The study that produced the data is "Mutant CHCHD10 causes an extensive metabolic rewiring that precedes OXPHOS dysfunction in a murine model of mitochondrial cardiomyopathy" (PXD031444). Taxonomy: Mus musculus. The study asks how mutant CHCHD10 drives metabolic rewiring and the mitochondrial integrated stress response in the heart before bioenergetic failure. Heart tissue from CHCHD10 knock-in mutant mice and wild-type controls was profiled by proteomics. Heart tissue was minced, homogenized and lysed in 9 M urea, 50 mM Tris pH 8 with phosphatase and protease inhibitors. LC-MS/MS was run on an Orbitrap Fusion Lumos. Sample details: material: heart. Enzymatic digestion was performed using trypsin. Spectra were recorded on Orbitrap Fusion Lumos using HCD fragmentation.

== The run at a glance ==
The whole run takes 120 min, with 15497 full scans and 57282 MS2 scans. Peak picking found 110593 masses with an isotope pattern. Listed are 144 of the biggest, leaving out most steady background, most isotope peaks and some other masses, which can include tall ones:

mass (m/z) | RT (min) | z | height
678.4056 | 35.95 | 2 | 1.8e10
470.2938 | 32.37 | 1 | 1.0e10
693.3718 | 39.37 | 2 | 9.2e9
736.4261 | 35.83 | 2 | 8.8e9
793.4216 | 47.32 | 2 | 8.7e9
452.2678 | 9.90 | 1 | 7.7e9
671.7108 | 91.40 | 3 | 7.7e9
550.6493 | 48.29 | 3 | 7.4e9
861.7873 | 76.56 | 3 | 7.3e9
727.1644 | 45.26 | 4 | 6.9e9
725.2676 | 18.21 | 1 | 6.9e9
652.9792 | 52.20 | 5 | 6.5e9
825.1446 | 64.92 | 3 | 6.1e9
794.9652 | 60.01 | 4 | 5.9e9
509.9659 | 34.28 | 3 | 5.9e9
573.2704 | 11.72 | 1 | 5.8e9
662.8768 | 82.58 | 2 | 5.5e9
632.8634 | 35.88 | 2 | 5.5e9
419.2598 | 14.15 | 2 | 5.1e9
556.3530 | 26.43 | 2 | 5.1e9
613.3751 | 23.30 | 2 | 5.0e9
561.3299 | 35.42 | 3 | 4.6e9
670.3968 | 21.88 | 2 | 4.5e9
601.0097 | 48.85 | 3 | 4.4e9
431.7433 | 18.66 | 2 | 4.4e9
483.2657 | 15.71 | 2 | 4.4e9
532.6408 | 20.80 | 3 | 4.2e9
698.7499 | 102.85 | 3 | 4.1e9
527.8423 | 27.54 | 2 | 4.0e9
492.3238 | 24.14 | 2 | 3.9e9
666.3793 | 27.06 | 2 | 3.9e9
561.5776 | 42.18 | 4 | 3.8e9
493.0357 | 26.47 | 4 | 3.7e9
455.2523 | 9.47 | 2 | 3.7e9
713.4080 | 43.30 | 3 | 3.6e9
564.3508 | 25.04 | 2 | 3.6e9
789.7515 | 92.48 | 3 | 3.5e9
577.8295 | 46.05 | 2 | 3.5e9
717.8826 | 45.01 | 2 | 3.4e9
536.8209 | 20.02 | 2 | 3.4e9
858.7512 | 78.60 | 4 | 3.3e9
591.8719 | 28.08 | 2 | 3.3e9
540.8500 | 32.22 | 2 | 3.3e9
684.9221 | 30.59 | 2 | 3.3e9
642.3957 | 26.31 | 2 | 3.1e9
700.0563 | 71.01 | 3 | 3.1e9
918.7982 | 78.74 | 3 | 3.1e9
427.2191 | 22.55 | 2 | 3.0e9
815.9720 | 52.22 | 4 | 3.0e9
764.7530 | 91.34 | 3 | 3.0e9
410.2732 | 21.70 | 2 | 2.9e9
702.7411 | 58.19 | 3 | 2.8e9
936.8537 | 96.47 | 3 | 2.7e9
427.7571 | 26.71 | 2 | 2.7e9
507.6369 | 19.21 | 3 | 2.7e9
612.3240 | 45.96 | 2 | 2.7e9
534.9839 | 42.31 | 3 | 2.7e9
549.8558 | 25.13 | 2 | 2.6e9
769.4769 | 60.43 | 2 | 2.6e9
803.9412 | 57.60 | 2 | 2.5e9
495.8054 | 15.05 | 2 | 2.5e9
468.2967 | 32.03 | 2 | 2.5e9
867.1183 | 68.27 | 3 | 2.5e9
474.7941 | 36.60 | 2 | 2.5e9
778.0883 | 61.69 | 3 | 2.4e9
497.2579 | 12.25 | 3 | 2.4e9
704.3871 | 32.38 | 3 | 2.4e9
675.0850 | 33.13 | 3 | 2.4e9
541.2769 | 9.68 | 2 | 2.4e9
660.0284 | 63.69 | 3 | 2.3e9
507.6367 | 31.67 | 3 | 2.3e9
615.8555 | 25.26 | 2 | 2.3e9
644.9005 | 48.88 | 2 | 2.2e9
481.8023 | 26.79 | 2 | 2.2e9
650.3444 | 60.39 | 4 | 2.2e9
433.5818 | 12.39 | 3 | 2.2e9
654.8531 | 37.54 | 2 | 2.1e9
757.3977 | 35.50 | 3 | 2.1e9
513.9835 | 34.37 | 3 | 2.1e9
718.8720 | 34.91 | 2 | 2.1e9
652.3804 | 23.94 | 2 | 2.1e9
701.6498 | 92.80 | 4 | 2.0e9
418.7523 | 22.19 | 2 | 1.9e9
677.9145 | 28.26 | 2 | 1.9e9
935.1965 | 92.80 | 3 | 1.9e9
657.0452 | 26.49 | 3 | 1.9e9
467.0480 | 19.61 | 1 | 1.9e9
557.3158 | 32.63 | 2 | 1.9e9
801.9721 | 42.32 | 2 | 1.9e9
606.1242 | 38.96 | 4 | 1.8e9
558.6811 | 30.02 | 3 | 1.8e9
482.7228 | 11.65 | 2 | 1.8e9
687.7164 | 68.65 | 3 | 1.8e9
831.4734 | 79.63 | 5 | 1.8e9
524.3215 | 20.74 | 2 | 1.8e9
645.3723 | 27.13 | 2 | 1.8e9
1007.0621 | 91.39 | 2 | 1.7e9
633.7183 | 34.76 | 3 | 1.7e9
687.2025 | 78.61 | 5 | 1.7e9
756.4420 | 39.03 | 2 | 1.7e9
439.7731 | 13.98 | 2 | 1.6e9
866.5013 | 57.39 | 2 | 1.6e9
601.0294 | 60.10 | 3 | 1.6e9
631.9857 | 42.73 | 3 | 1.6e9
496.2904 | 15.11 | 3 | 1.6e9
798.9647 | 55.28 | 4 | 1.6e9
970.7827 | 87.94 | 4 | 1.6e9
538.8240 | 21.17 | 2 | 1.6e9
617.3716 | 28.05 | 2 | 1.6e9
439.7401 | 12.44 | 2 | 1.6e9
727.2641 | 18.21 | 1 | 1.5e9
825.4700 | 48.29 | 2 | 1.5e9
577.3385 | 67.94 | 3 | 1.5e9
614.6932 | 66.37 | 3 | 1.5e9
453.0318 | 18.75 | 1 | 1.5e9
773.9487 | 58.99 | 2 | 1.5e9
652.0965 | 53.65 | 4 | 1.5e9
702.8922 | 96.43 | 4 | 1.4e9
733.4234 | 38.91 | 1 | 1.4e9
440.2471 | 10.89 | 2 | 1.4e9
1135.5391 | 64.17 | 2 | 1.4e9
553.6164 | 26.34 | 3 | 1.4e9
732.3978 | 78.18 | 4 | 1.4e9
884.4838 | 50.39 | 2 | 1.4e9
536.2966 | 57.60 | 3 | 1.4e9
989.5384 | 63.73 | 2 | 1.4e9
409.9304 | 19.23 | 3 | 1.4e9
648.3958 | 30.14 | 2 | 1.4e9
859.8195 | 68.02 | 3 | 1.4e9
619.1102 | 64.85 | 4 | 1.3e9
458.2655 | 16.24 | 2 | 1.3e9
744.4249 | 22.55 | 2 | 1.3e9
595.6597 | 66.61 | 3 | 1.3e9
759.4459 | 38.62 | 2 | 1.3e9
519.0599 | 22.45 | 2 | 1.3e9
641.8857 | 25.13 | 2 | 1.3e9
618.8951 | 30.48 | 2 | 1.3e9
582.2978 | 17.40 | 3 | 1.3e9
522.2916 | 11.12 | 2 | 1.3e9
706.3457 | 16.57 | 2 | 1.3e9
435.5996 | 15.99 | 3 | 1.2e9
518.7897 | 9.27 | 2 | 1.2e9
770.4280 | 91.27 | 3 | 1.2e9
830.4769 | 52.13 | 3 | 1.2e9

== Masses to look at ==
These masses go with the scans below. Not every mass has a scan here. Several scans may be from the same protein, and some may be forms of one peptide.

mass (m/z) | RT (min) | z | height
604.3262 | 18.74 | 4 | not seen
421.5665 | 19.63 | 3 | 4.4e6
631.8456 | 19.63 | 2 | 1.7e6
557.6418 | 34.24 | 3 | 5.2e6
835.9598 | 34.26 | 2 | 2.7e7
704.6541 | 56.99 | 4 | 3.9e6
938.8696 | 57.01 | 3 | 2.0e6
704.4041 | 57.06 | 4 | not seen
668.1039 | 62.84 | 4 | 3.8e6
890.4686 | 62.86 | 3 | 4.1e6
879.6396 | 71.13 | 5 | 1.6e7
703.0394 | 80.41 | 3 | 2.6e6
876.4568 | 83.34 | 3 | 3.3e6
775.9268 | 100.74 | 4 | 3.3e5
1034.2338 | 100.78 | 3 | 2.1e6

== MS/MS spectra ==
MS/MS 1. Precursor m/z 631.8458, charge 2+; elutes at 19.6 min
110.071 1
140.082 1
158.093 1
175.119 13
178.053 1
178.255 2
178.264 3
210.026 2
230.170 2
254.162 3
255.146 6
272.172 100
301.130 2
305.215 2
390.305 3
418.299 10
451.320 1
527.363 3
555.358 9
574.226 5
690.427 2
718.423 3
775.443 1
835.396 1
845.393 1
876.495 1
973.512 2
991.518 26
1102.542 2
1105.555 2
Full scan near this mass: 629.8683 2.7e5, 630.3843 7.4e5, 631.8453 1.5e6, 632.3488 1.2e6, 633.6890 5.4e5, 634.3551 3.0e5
Interpreted peaks: 175.119 = y1 | 272.172 = y2 | 845.393 = y7 | 418.299 = b1 | 555.358 = b2 | 718.423 = b3 | 775.443 = b4 | 876.495 = b5 | 991.518 = b6 | 158.093 = y1-NH3 | 254.162 = y2-H2O | 255.146 = y2-NH3 | 973.512 = b6-H2O | 390.305 = a1 | 527.363 = a2 | 690.427 = a3 | 301.130 = internal-HY | 110.071 = Imm-H | 305.215 = intact tag
Sequence: (tmtpro)-LHYGTDPR, probability 99%
From: FAD synthase (Flad1, Q8R123)

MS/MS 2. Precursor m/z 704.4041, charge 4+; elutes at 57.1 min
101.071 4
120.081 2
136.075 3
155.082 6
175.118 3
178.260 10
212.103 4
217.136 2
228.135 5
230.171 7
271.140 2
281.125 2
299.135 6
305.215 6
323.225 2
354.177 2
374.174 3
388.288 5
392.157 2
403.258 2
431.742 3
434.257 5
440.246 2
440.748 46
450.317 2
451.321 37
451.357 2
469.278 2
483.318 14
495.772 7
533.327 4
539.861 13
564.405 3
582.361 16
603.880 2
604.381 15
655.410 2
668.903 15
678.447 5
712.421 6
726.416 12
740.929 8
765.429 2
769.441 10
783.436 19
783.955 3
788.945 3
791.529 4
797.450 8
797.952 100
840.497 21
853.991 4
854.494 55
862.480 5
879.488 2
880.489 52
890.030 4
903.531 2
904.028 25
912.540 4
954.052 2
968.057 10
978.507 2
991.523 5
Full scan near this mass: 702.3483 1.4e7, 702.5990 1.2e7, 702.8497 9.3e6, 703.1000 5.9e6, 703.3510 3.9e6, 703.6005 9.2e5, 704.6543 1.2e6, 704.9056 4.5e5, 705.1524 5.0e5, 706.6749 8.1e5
Interpreted peaks: 451.321 = y1 | 582.361 = y2 | 726.416 = y4 | 783.436 = y5 | 880.489 = y6 | 440.748 = y6^2 | 434.257 = b1 | 533.327 = b2 | 483.318 = b3^2 | 539.861 = b4^2 | 604.381 = b5^2 | 668.903 = b6^2 | 712.421 = b7^2 | 740.929 = b8^2 | 769.441 = b9^2 | 797.952 = b10^2 | 854.494 = b11^2 | 904.028 = b12^2 | 968.057 = b13^2 | 765.429 = y5-H2O | 862.480 = y6-H2O | 431.742 = y6-H2O^2 | 991.523 = y7-NH3 | 495.772 = y7-H2O^2 | 788.945 = b10-H2O^2 | 155.082 = internal-PG | 212.103 = internal-PGG | 228.135 = internal-VQ | 299.135 = internal-PGGS | 101.071 = Imm-Q | 305.215 = intact tag
Sequence: (tmtpro)-EVK(tmtpro)LEESGGGLVQPGGSMK(tmtpro), probability 50%; alternatively (tmtpro)-EVK(tmtpro)IEESGGGLVQPGGSMK(tmtpro), probability 50%
From: Ig heavy chain V-III region A4 (P01796)

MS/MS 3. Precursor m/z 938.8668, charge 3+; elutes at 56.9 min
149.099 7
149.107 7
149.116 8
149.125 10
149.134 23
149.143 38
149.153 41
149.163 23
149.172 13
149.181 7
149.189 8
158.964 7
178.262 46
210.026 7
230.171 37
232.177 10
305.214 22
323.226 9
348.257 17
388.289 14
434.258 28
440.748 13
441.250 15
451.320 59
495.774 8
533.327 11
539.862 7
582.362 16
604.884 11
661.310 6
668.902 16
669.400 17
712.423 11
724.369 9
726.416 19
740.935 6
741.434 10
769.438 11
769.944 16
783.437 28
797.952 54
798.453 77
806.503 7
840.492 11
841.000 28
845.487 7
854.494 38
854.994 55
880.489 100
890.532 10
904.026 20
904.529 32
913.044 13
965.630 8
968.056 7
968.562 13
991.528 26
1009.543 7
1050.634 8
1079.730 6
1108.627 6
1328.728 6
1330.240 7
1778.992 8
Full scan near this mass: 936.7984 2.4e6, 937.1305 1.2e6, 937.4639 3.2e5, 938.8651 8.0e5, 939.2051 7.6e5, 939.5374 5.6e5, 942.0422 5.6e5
Interpreted peaks: 451.320 = y1 | 582.362 = y2 | 669.400 = y3 | 726.416 = y4 | 783.437 = y5 | 880.489 = y6 | 440.748 = y6^2 | 434.258 = b1 | 533.327 = b2 | 965.630 = b3 | 539.862 = b4^2 | 668.902 = b6^2 | 712.423 = b7^2 | 740.935 = b8^2 | 769.438 = b9^2 | 797.952 = b10^2 | 854.494 = b11^2 | 904.026 = b12^2 | 968.056 = b13^2 | 991.528 = y7-NH3 | 495.774 = y7-H2O^2 | 845.487 = b11-H2O^2 | 305.214 = intact tag | 741.434 = b8^2 13C | 769.944 = b9^2 13C | 798.453 = b10^2 13C | 854.994 = b11^2 13C | 904.529 = b12^2 13C | 968.562 = b13^2 13C
Sequence: (tmtpro)-EVK(tmtpro)LEESGGGLVQPGGSMK(tmtpro), probability 50%; alternatively (tmtpro)-EVK(tmtpro)IEESGGGLVQPGGSMK(tmtpro), probability 50%
From: Ig heavy chain V-III region A4 (P01796)

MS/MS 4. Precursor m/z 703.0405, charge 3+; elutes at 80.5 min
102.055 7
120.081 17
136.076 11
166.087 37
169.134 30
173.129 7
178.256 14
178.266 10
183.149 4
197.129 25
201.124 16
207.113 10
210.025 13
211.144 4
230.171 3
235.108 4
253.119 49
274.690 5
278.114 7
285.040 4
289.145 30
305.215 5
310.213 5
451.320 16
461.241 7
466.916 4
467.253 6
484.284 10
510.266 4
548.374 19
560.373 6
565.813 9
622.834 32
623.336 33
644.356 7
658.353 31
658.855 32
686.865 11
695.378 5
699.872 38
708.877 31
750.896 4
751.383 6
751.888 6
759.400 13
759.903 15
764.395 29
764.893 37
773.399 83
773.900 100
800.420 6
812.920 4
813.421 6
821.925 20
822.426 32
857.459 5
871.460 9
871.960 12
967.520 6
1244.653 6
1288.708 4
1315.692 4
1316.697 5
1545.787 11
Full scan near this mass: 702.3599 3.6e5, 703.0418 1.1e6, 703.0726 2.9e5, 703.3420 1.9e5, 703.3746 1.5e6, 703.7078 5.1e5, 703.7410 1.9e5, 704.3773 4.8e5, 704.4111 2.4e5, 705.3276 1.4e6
Interpreted peaks: 166.087 = y1 | 253.119 = y2 | 484.284 = b5^2 | 565.813 = b6^2 | 1244.653 = b7 | 622.834 = b7^2 | 1315.692 = b8 | 658.353 = b8^2 | 708.877 = b9^2 | 1545.787 = b10 | 773.399 = b10^2 | 821.925 = b11^2 | 871.460 = b12^2 | 235.108 = y2-H2O | 699.872 = b9-H2O^2 | 764.395 = b10-H2O^2 | 812.920 = b11-H2O^2 | 169.134 = internal-PV-CO | 173.129 = internal-IS-CO | 197.129 = internal-PV | 201.124 = internal-IS | 278.114 = internal-YN | 310.213 = internal-PVI | 102.055 = Imm-E | 120.081 = Imm-F | 136.076 = Imm-Y | 305.215 = intact tag | 623.336 = b7^2 13C | 658.855 = b8^2 13C | 764.893 = b10-H2O^2 13C | 773.900 = b10^2 13C | 813.421 = b11-H2O^2 13C | 822.426 = b11^2 13C | 871.960 = b12^2 13C | 1316.697 = b8 13C
Sequence: (tmtpro)-RLETYYNATEPVISF, probability 99%
From: Adenylate kinase isoenzyme 1 (Ak1, Q9R0Y5)

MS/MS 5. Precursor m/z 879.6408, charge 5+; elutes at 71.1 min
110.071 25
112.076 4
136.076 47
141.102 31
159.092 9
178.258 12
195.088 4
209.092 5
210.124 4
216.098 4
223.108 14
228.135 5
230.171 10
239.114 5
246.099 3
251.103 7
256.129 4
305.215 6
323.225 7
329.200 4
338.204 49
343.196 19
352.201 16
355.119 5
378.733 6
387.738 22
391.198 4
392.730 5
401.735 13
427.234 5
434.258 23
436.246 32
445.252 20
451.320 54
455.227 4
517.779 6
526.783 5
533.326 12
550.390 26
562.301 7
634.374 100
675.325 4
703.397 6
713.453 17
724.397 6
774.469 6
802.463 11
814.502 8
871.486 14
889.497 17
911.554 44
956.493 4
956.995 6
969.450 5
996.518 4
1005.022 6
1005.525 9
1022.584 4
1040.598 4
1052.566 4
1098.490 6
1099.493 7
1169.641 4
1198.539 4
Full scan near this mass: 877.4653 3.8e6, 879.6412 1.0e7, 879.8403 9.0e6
Interpreted peaks: 451.320 = y1 | 550.390 = y2 | 713.453 = y3 | 814.502 = y4 | 911.554 = y5 | 1040.598 = y6 | 1169.641 = y7 | 956.493 = y13^2 | 1005.022 = y14^2 | 434.258 = b1 | 533.326 = b2 | 1022.584 = y6-H2O | 703.397 = b4-CH4SO | 802.463 = b5-CH4SO | 889.497 = b6-CH4SO | 1052.566 = b7-CH4SO | 355.119 = internal-HGC(cam) | 455.227 = internal-PPPY | 110.071 = Imm-H | 136.076 = Imm-Y | 159.092 = Imm-W | 305.215 = intact tag | 956.995 = y13^2 13C | 1005.525 = y14^2 13C
Sequence: (tmtpro)-EVM(ox)SVSYASTNLEWLHGC(cam)PPPYHTFEEPTYVK(tmtpro) selected as M+1, probability 75%; alternatively (tmtpro)-EVMSVSYASTNLEW(ox)LHGC(cam)PPPYHTFEEPTYVK(tmtpro) selected as M+1, probability 5%
From: Cytochrome c oxidase subunit 1 (Mtco1, P00397), if the peptide is right

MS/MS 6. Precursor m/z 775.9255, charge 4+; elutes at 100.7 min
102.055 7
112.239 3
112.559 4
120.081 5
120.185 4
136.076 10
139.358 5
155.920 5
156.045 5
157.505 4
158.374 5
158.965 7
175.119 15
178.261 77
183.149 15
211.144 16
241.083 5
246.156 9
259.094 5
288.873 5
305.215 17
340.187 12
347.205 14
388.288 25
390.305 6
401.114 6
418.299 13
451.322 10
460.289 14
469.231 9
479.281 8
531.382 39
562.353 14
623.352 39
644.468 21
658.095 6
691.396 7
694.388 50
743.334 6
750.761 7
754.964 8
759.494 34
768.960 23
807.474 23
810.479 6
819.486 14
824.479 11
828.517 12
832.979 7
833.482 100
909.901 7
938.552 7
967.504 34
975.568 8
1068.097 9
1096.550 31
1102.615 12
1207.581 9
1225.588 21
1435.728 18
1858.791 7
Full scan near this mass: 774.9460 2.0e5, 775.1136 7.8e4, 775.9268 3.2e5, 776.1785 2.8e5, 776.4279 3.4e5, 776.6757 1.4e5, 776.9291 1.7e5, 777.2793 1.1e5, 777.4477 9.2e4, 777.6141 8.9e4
Interpreted peaks: 175.119 = y1 | 246.156 = y2 | 347.205 = y3 | 460.289 = y4 | 623.352 = y5 | 694.388 = y6 | 807.474 = y7 | 967.504 = y8 | 1096.550 = y9 | 1225.588 = y10 | 1435.728 = y12 | 418.299 = b1 | 531.382 = b2 | 644.468 = b3 | 759.494 = b4 | 975.568 = b6 | 768.960 = b8^2 | 833.482 = b9^2 | 938.552 = b11^2 | 1207.581 = y10-H2O | 828.517 = b5-H2O | 824.479 = b9-H2O^2 | 390.305 = a1 | 183.149 = internal-PL-CO | 211.144 = internal-PL | 241.083 = internal-EE-H2O | 259.094 = internal-EE | 340.187 = internal-EPL | 469.231 = internal-EPLE | 562.353 = internal-EK(tmtpro) | 691.396 = internal-EEK(tmtpro) | 102.055 = Imm-E | 136.076 = Imm-Y | 305.215 = intact tag
Sequence: (tmtpro)-LILDSEEK(tmtpro)EPLEEC(cam)LAYLTAR, probability 99%
From: FAD synthase (Flad1, Q8R123)

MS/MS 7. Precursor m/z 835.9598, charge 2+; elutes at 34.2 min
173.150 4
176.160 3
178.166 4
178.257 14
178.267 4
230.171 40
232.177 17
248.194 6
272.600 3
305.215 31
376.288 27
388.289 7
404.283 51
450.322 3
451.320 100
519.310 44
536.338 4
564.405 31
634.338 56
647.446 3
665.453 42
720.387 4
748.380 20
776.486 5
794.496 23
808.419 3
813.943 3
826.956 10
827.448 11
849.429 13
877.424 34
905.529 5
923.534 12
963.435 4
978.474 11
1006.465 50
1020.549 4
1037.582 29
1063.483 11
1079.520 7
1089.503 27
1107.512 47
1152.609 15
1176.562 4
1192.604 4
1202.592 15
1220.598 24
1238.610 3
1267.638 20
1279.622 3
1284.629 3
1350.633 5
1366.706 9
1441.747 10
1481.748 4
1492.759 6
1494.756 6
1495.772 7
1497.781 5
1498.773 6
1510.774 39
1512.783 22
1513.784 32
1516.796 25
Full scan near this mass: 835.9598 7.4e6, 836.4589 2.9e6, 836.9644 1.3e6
Interpreted peaks: 451.320 = y1 | 564.405 = y2 | 665.453 = y3 | 794.496 = y4 | 923.534 = y5 | 1037.582 = y6 | 1152.609 = y7 | 1267.638 = y8 | 404.283 = b1 | 519.310 = b2 | 634.338 = b3 | 748.380 = b4 | 877.424 = b5 | 1006.465 = b6 | 1107.512 = b7 | 1220.598 = b8 | 647.446 = y3-H2O | 776.486 = y4-H2O | 905.529 = y5-H2O | 1020.549 = y6-NH3 | 1089.503 = b7-H2O | 1202.592 = b8-H2O | 376.288 = a1 | 720.387 = a4 | 849.429 = a5 | 978.474 = a6 | 1079.520 = a7 | 1192.604 = a8 | 826.956 = precursor-H2O^2 | 827.448 = precursor-NH3^2 | 305.215 = intact tag
Sequence: (tmtpro)-VDDNEETIK(tmtpro), probability 99%
From: Adenylate kinase isoenzyme 1 (Ak1, Q9R0Y5)

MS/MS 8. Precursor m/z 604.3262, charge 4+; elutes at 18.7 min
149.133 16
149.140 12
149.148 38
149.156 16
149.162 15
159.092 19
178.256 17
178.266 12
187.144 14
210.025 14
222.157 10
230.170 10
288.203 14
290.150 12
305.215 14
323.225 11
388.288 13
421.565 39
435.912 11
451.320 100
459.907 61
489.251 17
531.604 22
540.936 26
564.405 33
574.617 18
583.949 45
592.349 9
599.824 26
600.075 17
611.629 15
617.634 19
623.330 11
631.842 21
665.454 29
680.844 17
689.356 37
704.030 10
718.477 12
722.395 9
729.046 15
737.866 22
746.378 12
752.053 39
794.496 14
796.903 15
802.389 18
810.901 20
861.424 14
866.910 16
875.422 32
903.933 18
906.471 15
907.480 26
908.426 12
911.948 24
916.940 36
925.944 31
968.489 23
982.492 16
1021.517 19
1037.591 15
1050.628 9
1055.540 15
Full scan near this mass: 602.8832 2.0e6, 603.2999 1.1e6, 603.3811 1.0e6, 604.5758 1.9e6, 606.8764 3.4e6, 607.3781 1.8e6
Relative to scan 7, the neutral mass is about 743.37 Da heavier. Recurring here: scan 7's y1, y2, y3, y4 and y6.
Interpreted peaks: 451.320 = y1 | 564.405 = y2 | 665.454 = y3 | 794.496 = y4 | 1037.591 = y6 | 489.251 = y15^4 | 631.842 = b9^2 | 421.565 = b9^3 | 689.356 = b10^2 | 459.907 = b10^3 | 746.378 = b11^2 | 810.901 = b12^2 | 540.936 = b12^3 | 875.422 = b13^2 | 583.949 = b13^3 | 925.944 = b14^2 | 617.634 = b14^3 | 982.492 = b15^2 | 968.489 = y15-H2O^2 | 623.330 = b9-NH3^2 | 680.844 = b10-NH3^2 | 737.866 = b11-NH3^2 | 802.389 = b12-NH3^2 | 866.910 = b13-NH3^2 | 916.940 = b14-H2O^2 | 599.824 = precursor-H2O^4 | 305.215 = intact tag | 600.075 = precursor-H2O^4 13C
Sequence: (tmtpro)-RGETSGRVDDNEETIK(tmtpro), probability 90%
From: Adenylate kinase isoenzyme 1 (Ak1, Q9R0Y5)

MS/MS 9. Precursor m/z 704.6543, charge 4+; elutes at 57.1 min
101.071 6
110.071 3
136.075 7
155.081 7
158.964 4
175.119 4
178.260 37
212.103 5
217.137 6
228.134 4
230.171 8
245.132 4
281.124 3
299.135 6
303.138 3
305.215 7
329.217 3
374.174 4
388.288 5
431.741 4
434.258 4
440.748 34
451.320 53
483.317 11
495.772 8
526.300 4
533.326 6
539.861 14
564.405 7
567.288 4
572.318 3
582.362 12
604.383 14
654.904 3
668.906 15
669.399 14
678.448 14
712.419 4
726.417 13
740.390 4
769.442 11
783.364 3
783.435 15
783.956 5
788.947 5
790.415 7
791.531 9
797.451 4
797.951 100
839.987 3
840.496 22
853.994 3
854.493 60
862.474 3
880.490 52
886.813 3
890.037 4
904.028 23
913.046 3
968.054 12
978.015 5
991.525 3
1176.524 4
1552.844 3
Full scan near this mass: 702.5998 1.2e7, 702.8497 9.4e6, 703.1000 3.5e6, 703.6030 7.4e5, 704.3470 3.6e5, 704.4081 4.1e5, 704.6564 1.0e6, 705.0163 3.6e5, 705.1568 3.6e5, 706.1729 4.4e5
Interpreted peaks: 451.320 = y1 | 582.362 = y2 | 669.399 = y3 | 726.417 = y4 | 783.435 = y5 | 880.490 = y6 | 440.748 = y6^2 | 434.258 = b1 | 533.326 = b2 | 483.317 = b3^2 | 539.861 = b4^2 | 604.383 = b5^2 | 668.906 = b6^2 | 712.419 = b7^2 | 769.442 = b9^2 | 797.951 = b10^2 | 854.493 = b11^2 | 904.028 = b12^2 | 968.054 = b13^2 | 862.474 = y6-H2O | 431.741 = y6-H2O^2 | 991.525 = y7-NH3 | 495.772 = y7-H2O^2 | 788.947 = b10-H2O^2 | 155.081 = internal-PG | 212.103 = internal-PGG | 228.134 = internal-VQ | 299.135 = internal-PGGS | 101.071 = Imm-Q | 305.215 = intact tag
Sequence: (tmtpro)-EVK(tmtpro)LEESGGGLVQPGGSMK(tmtpro) selected as M+1, probability 50%; alternatively (tmtpro)-EVK(tmtpro)IEESGGGLVQPGGSMK(tmtpro) selected as M+1, probability 50%
From: Ig heavy chain V-III region A4 (P01796)

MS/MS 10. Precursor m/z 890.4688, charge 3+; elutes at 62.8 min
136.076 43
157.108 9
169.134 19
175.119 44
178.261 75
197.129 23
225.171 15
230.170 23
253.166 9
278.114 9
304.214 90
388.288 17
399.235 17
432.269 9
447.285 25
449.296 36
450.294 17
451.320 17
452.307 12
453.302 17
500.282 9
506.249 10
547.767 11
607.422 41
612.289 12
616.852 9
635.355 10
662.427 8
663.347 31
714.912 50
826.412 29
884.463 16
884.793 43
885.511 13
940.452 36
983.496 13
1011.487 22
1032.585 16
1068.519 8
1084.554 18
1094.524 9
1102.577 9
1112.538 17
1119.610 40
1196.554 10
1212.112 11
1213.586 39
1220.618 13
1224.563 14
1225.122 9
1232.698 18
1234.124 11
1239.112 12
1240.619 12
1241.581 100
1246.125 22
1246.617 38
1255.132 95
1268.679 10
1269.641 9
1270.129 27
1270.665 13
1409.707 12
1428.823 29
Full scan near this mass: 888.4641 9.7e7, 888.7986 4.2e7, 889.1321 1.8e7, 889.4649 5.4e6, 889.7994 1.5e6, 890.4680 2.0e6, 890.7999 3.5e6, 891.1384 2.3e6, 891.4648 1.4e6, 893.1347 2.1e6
Interpreted peaks: 175.119 = y1 | 607.422 = y2 | 304.214 = y2^2 | 885.511 = y4 | 1032.585 = y5 | 1119.610 = y6 | 1232.698 = y7 | 616.852 = y7^2 | 1428.823 = y9 | 714.912 = y9^2 | 399.235 = b3 | 500.282 = b4 | 663.347 = b5 | 826.412 = b6 | 940.452 = b7 | 1011.487 = b8 | 506.249 = b8^2 | 1112.538 = b9 | 1241.581 = b10 | 157.108 = y1-H2O | 1102.577 = y6-NH3 | 253.166 = b2-NH3 | 1094.524 = b9-H2O | 547.767 = b9-H2O^2 | 1224.563 = b10-NH3 | 612.289 = b10-H2O^2 | 635.355 = a5 | 983.496 = a8 | 1213.586 = a10 | 884.463 = precursor-H2O^3 | 884.793 = precursor-NH3^3 | 169.134 = internal-PV-CO | 197.129 = internal-PV | 278.114 = internal-YN | 136.076 = Imm-Y
Sequence: RLETYYNATEPVISFYDK(tmtpro)R, probability 99%
From: Adenylate kinase isoenzyme 1 (Ak1, Q9R0Y5)

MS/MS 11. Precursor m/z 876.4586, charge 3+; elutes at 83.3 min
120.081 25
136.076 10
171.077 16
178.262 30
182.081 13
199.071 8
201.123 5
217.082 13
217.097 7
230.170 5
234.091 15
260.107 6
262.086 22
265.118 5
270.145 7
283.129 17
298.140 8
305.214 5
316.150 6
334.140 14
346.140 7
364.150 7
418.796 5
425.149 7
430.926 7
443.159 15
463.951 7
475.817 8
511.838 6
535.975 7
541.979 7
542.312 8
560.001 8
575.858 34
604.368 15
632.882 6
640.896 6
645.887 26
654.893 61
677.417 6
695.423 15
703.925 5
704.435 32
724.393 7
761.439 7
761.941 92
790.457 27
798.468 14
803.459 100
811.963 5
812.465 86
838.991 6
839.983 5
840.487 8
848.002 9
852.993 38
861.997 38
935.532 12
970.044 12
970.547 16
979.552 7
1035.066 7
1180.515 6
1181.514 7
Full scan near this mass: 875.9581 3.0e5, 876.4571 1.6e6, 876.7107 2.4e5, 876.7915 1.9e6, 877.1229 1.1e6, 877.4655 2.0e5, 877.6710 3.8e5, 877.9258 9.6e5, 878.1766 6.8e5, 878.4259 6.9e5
Interpreted peaks: 182.081 = y1 | 283.129 = y2 | 443.159 = y3 | 418.796 = b2^2 | 475.817 = b3^2 | 575.858 = b5^2 | 604.368 = b6^2 | 654.893 = b7^2 | 761.941 = b9^2 | 812.465 = b10^2 | 861.997 = b11^2 | 935.532 = b12^2 | 265.118 = y2-H2O | 425.149 = y3-H2O | 645.887 = b7-H2O^2 | 695.423 = b8-H2O^2 | 803.459 = b10-H2O^2 | 852.993 = b11-H2O^2 | 970.044 = b13-H2O^2 | 199.071 = internal-DT-H2O | 201.123 = internal-TV | 217.082 = internal-DT | 234.091 = internal-C(cam)T-CO | 260.107 = internal-VC(cam) | 262.086 = internal-C(cam)T | 298.140 = internal-TVD-H2O | 316.150 = internal-TVD | 346.140 = internal-FSE-H2O | 364.150 = internal-FSE | 120.081 = Imm-F | 136.076 = Imm-Y | 305.214 = intact tag | 970.547 = b13-H2O^2 13C
Sequence: (tmtpro)-K(tmtpro)VNAEGTVDTVFSEVC(cam)TY, probability 99%
From: Adenylate kinase isoenzyme 1 (Ak1, Q9R0Y5)

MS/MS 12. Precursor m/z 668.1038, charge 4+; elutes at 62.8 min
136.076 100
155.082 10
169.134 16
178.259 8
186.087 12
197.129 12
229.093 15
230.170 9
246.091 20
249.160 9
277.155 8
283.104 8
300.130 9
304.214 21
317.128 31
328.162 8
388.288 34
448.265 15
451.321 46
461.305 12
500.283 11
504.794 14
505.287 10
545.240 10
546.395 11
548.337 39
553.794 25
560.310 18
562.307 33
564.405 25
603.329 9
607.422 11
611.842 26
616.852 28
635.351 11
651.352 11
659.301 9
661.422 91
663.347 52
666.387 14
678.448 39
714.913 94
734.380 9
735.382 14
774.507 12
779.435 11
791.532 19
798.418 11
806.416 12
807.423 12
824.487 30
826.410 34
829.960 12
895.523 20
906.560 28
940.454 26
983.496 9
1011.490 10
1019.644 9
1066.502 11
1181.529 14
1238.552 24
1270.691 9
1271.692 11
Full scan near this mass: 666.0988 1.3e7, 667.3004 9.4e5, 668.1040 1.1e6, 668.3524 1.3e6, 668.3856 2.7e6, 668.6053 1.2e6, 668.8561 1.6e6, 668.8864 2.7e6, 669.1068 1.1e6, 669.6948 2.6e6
The same neutral mass as scan 10, in a different charge state and at about the same time. The peaks in common include that scan's b5, b6, b7, b8, y2, y2^2, y7^2 and y9^2.
Interpreted peaks: 607.422 = y2 | 304.214 = y2^2 | 560.310 = y6^2 | 616.852 = y7^2 | 666.387 = y8^2 | 714.913 = y9^2 | 779.435 = y10^2 | 829.960 = y11^2 | 500.283 = b4 | 663.347 = b5 | 826.410 = b6 | 940.454 = b7 | 1011.490 = b8 | 635.351 = a5 | 798.418 = a6 | 983.496 = a8 | 136.076 = Imm-Y
Sequence: RLETYYNATEPVISFYDK(tmtpro)R, probability 99%
From: Adenylate kinase isoenzyme 1 (Ak1, Q9R0Y5)

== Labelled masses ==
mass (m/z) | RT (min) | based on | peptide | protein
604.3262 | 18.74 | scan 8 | (tmtpro)-RGETSGRVDDNEETIK(tmtpro) | Ak1
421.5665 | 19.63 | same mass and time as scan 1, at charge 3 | (tmtpro)-LHYGTDPR | Flad1
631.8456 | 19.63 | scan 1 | (tmtpro)-LHYGTDPR | Flad1
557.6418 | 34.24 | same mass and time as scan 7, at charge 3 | (tmtpro)-VDDNEETIK(tmtpro) | Ak1
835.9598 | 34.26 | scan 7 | (tmtpro)-VDDNEETIK(tmtpro) | Ak1
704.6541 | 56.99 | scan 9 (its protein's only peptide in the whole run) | (tmtpro)-EVK(tmtpro)LEESGGGLVQPGGSMK(tmtpro) selected as M+1 (I or L uncertain) | Ig heavy chain V-III region A4 (P01796) (rests on one peptide)
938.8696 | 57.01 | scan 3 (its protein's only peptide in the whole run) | (tmtpro)-EVK(tmtpro)LEESGGGLVQPGGSMK(tmtpro) (I or L uncertain) | Ig heavy chain V-III region A4 (P01796) (rests on one peptide)
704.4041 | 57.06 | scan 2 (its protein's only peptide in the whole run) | (tmtpro)-EVK(tmtpro)LEESGGGLVQPGGSMK(tmtpro) (I or L uncertain) | Ig heavy chain V-III region A4 (P01796) (rests on one peptide)
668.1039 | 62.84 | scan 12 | RLETYYNATEPVISFYDK(tmtpro)R | Ak1
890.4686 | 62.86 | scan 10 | RLETYYNATEPVISFYDK(tmtpro)R | Ak1
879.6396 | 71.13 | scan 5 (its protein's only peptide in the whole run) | (tmtpro)-EVM(ox)SVSYASTNLEWLHGC(cam)PPPYHTFEEPTYVK(tmtpro) selected as M+1 (uncertain) | Mtco1, if the peptide is right (rests on one peptide)
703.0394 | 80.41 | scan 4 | (tmtpro)-RLETYYNATEPVISF | Ak1
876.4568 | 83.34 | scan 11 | (tmtpro)-K(tmtpro)VNAEGTVDTVFSEVC(cam)TY | Ak1
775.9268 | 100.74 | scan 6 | (tmtpro)-LILDSEEK(tmtpro)EPLEEC(cam)LAYLTAR | Flad1
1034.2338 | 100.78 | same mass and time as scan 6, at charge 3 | (tmtpro)-LILDSEEK(tmtpro)EPLEEC(cam)LAYLTAR | Flad1

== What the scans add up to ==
- Scans 1 and 6: 2 peptides of FAD synthase (Flad1, Q8R123). These scans cover residues 134-141 and 230-250 of its 492 residues.
- Scans 4, 7, 8, 10, 11 and 12: 5 peptides of Adenylate kinase isoenzyme 1 (Ak1, Q9R0Y5). These scans cover residues 132-147, 149-167 and 172-189 of its 194 residues.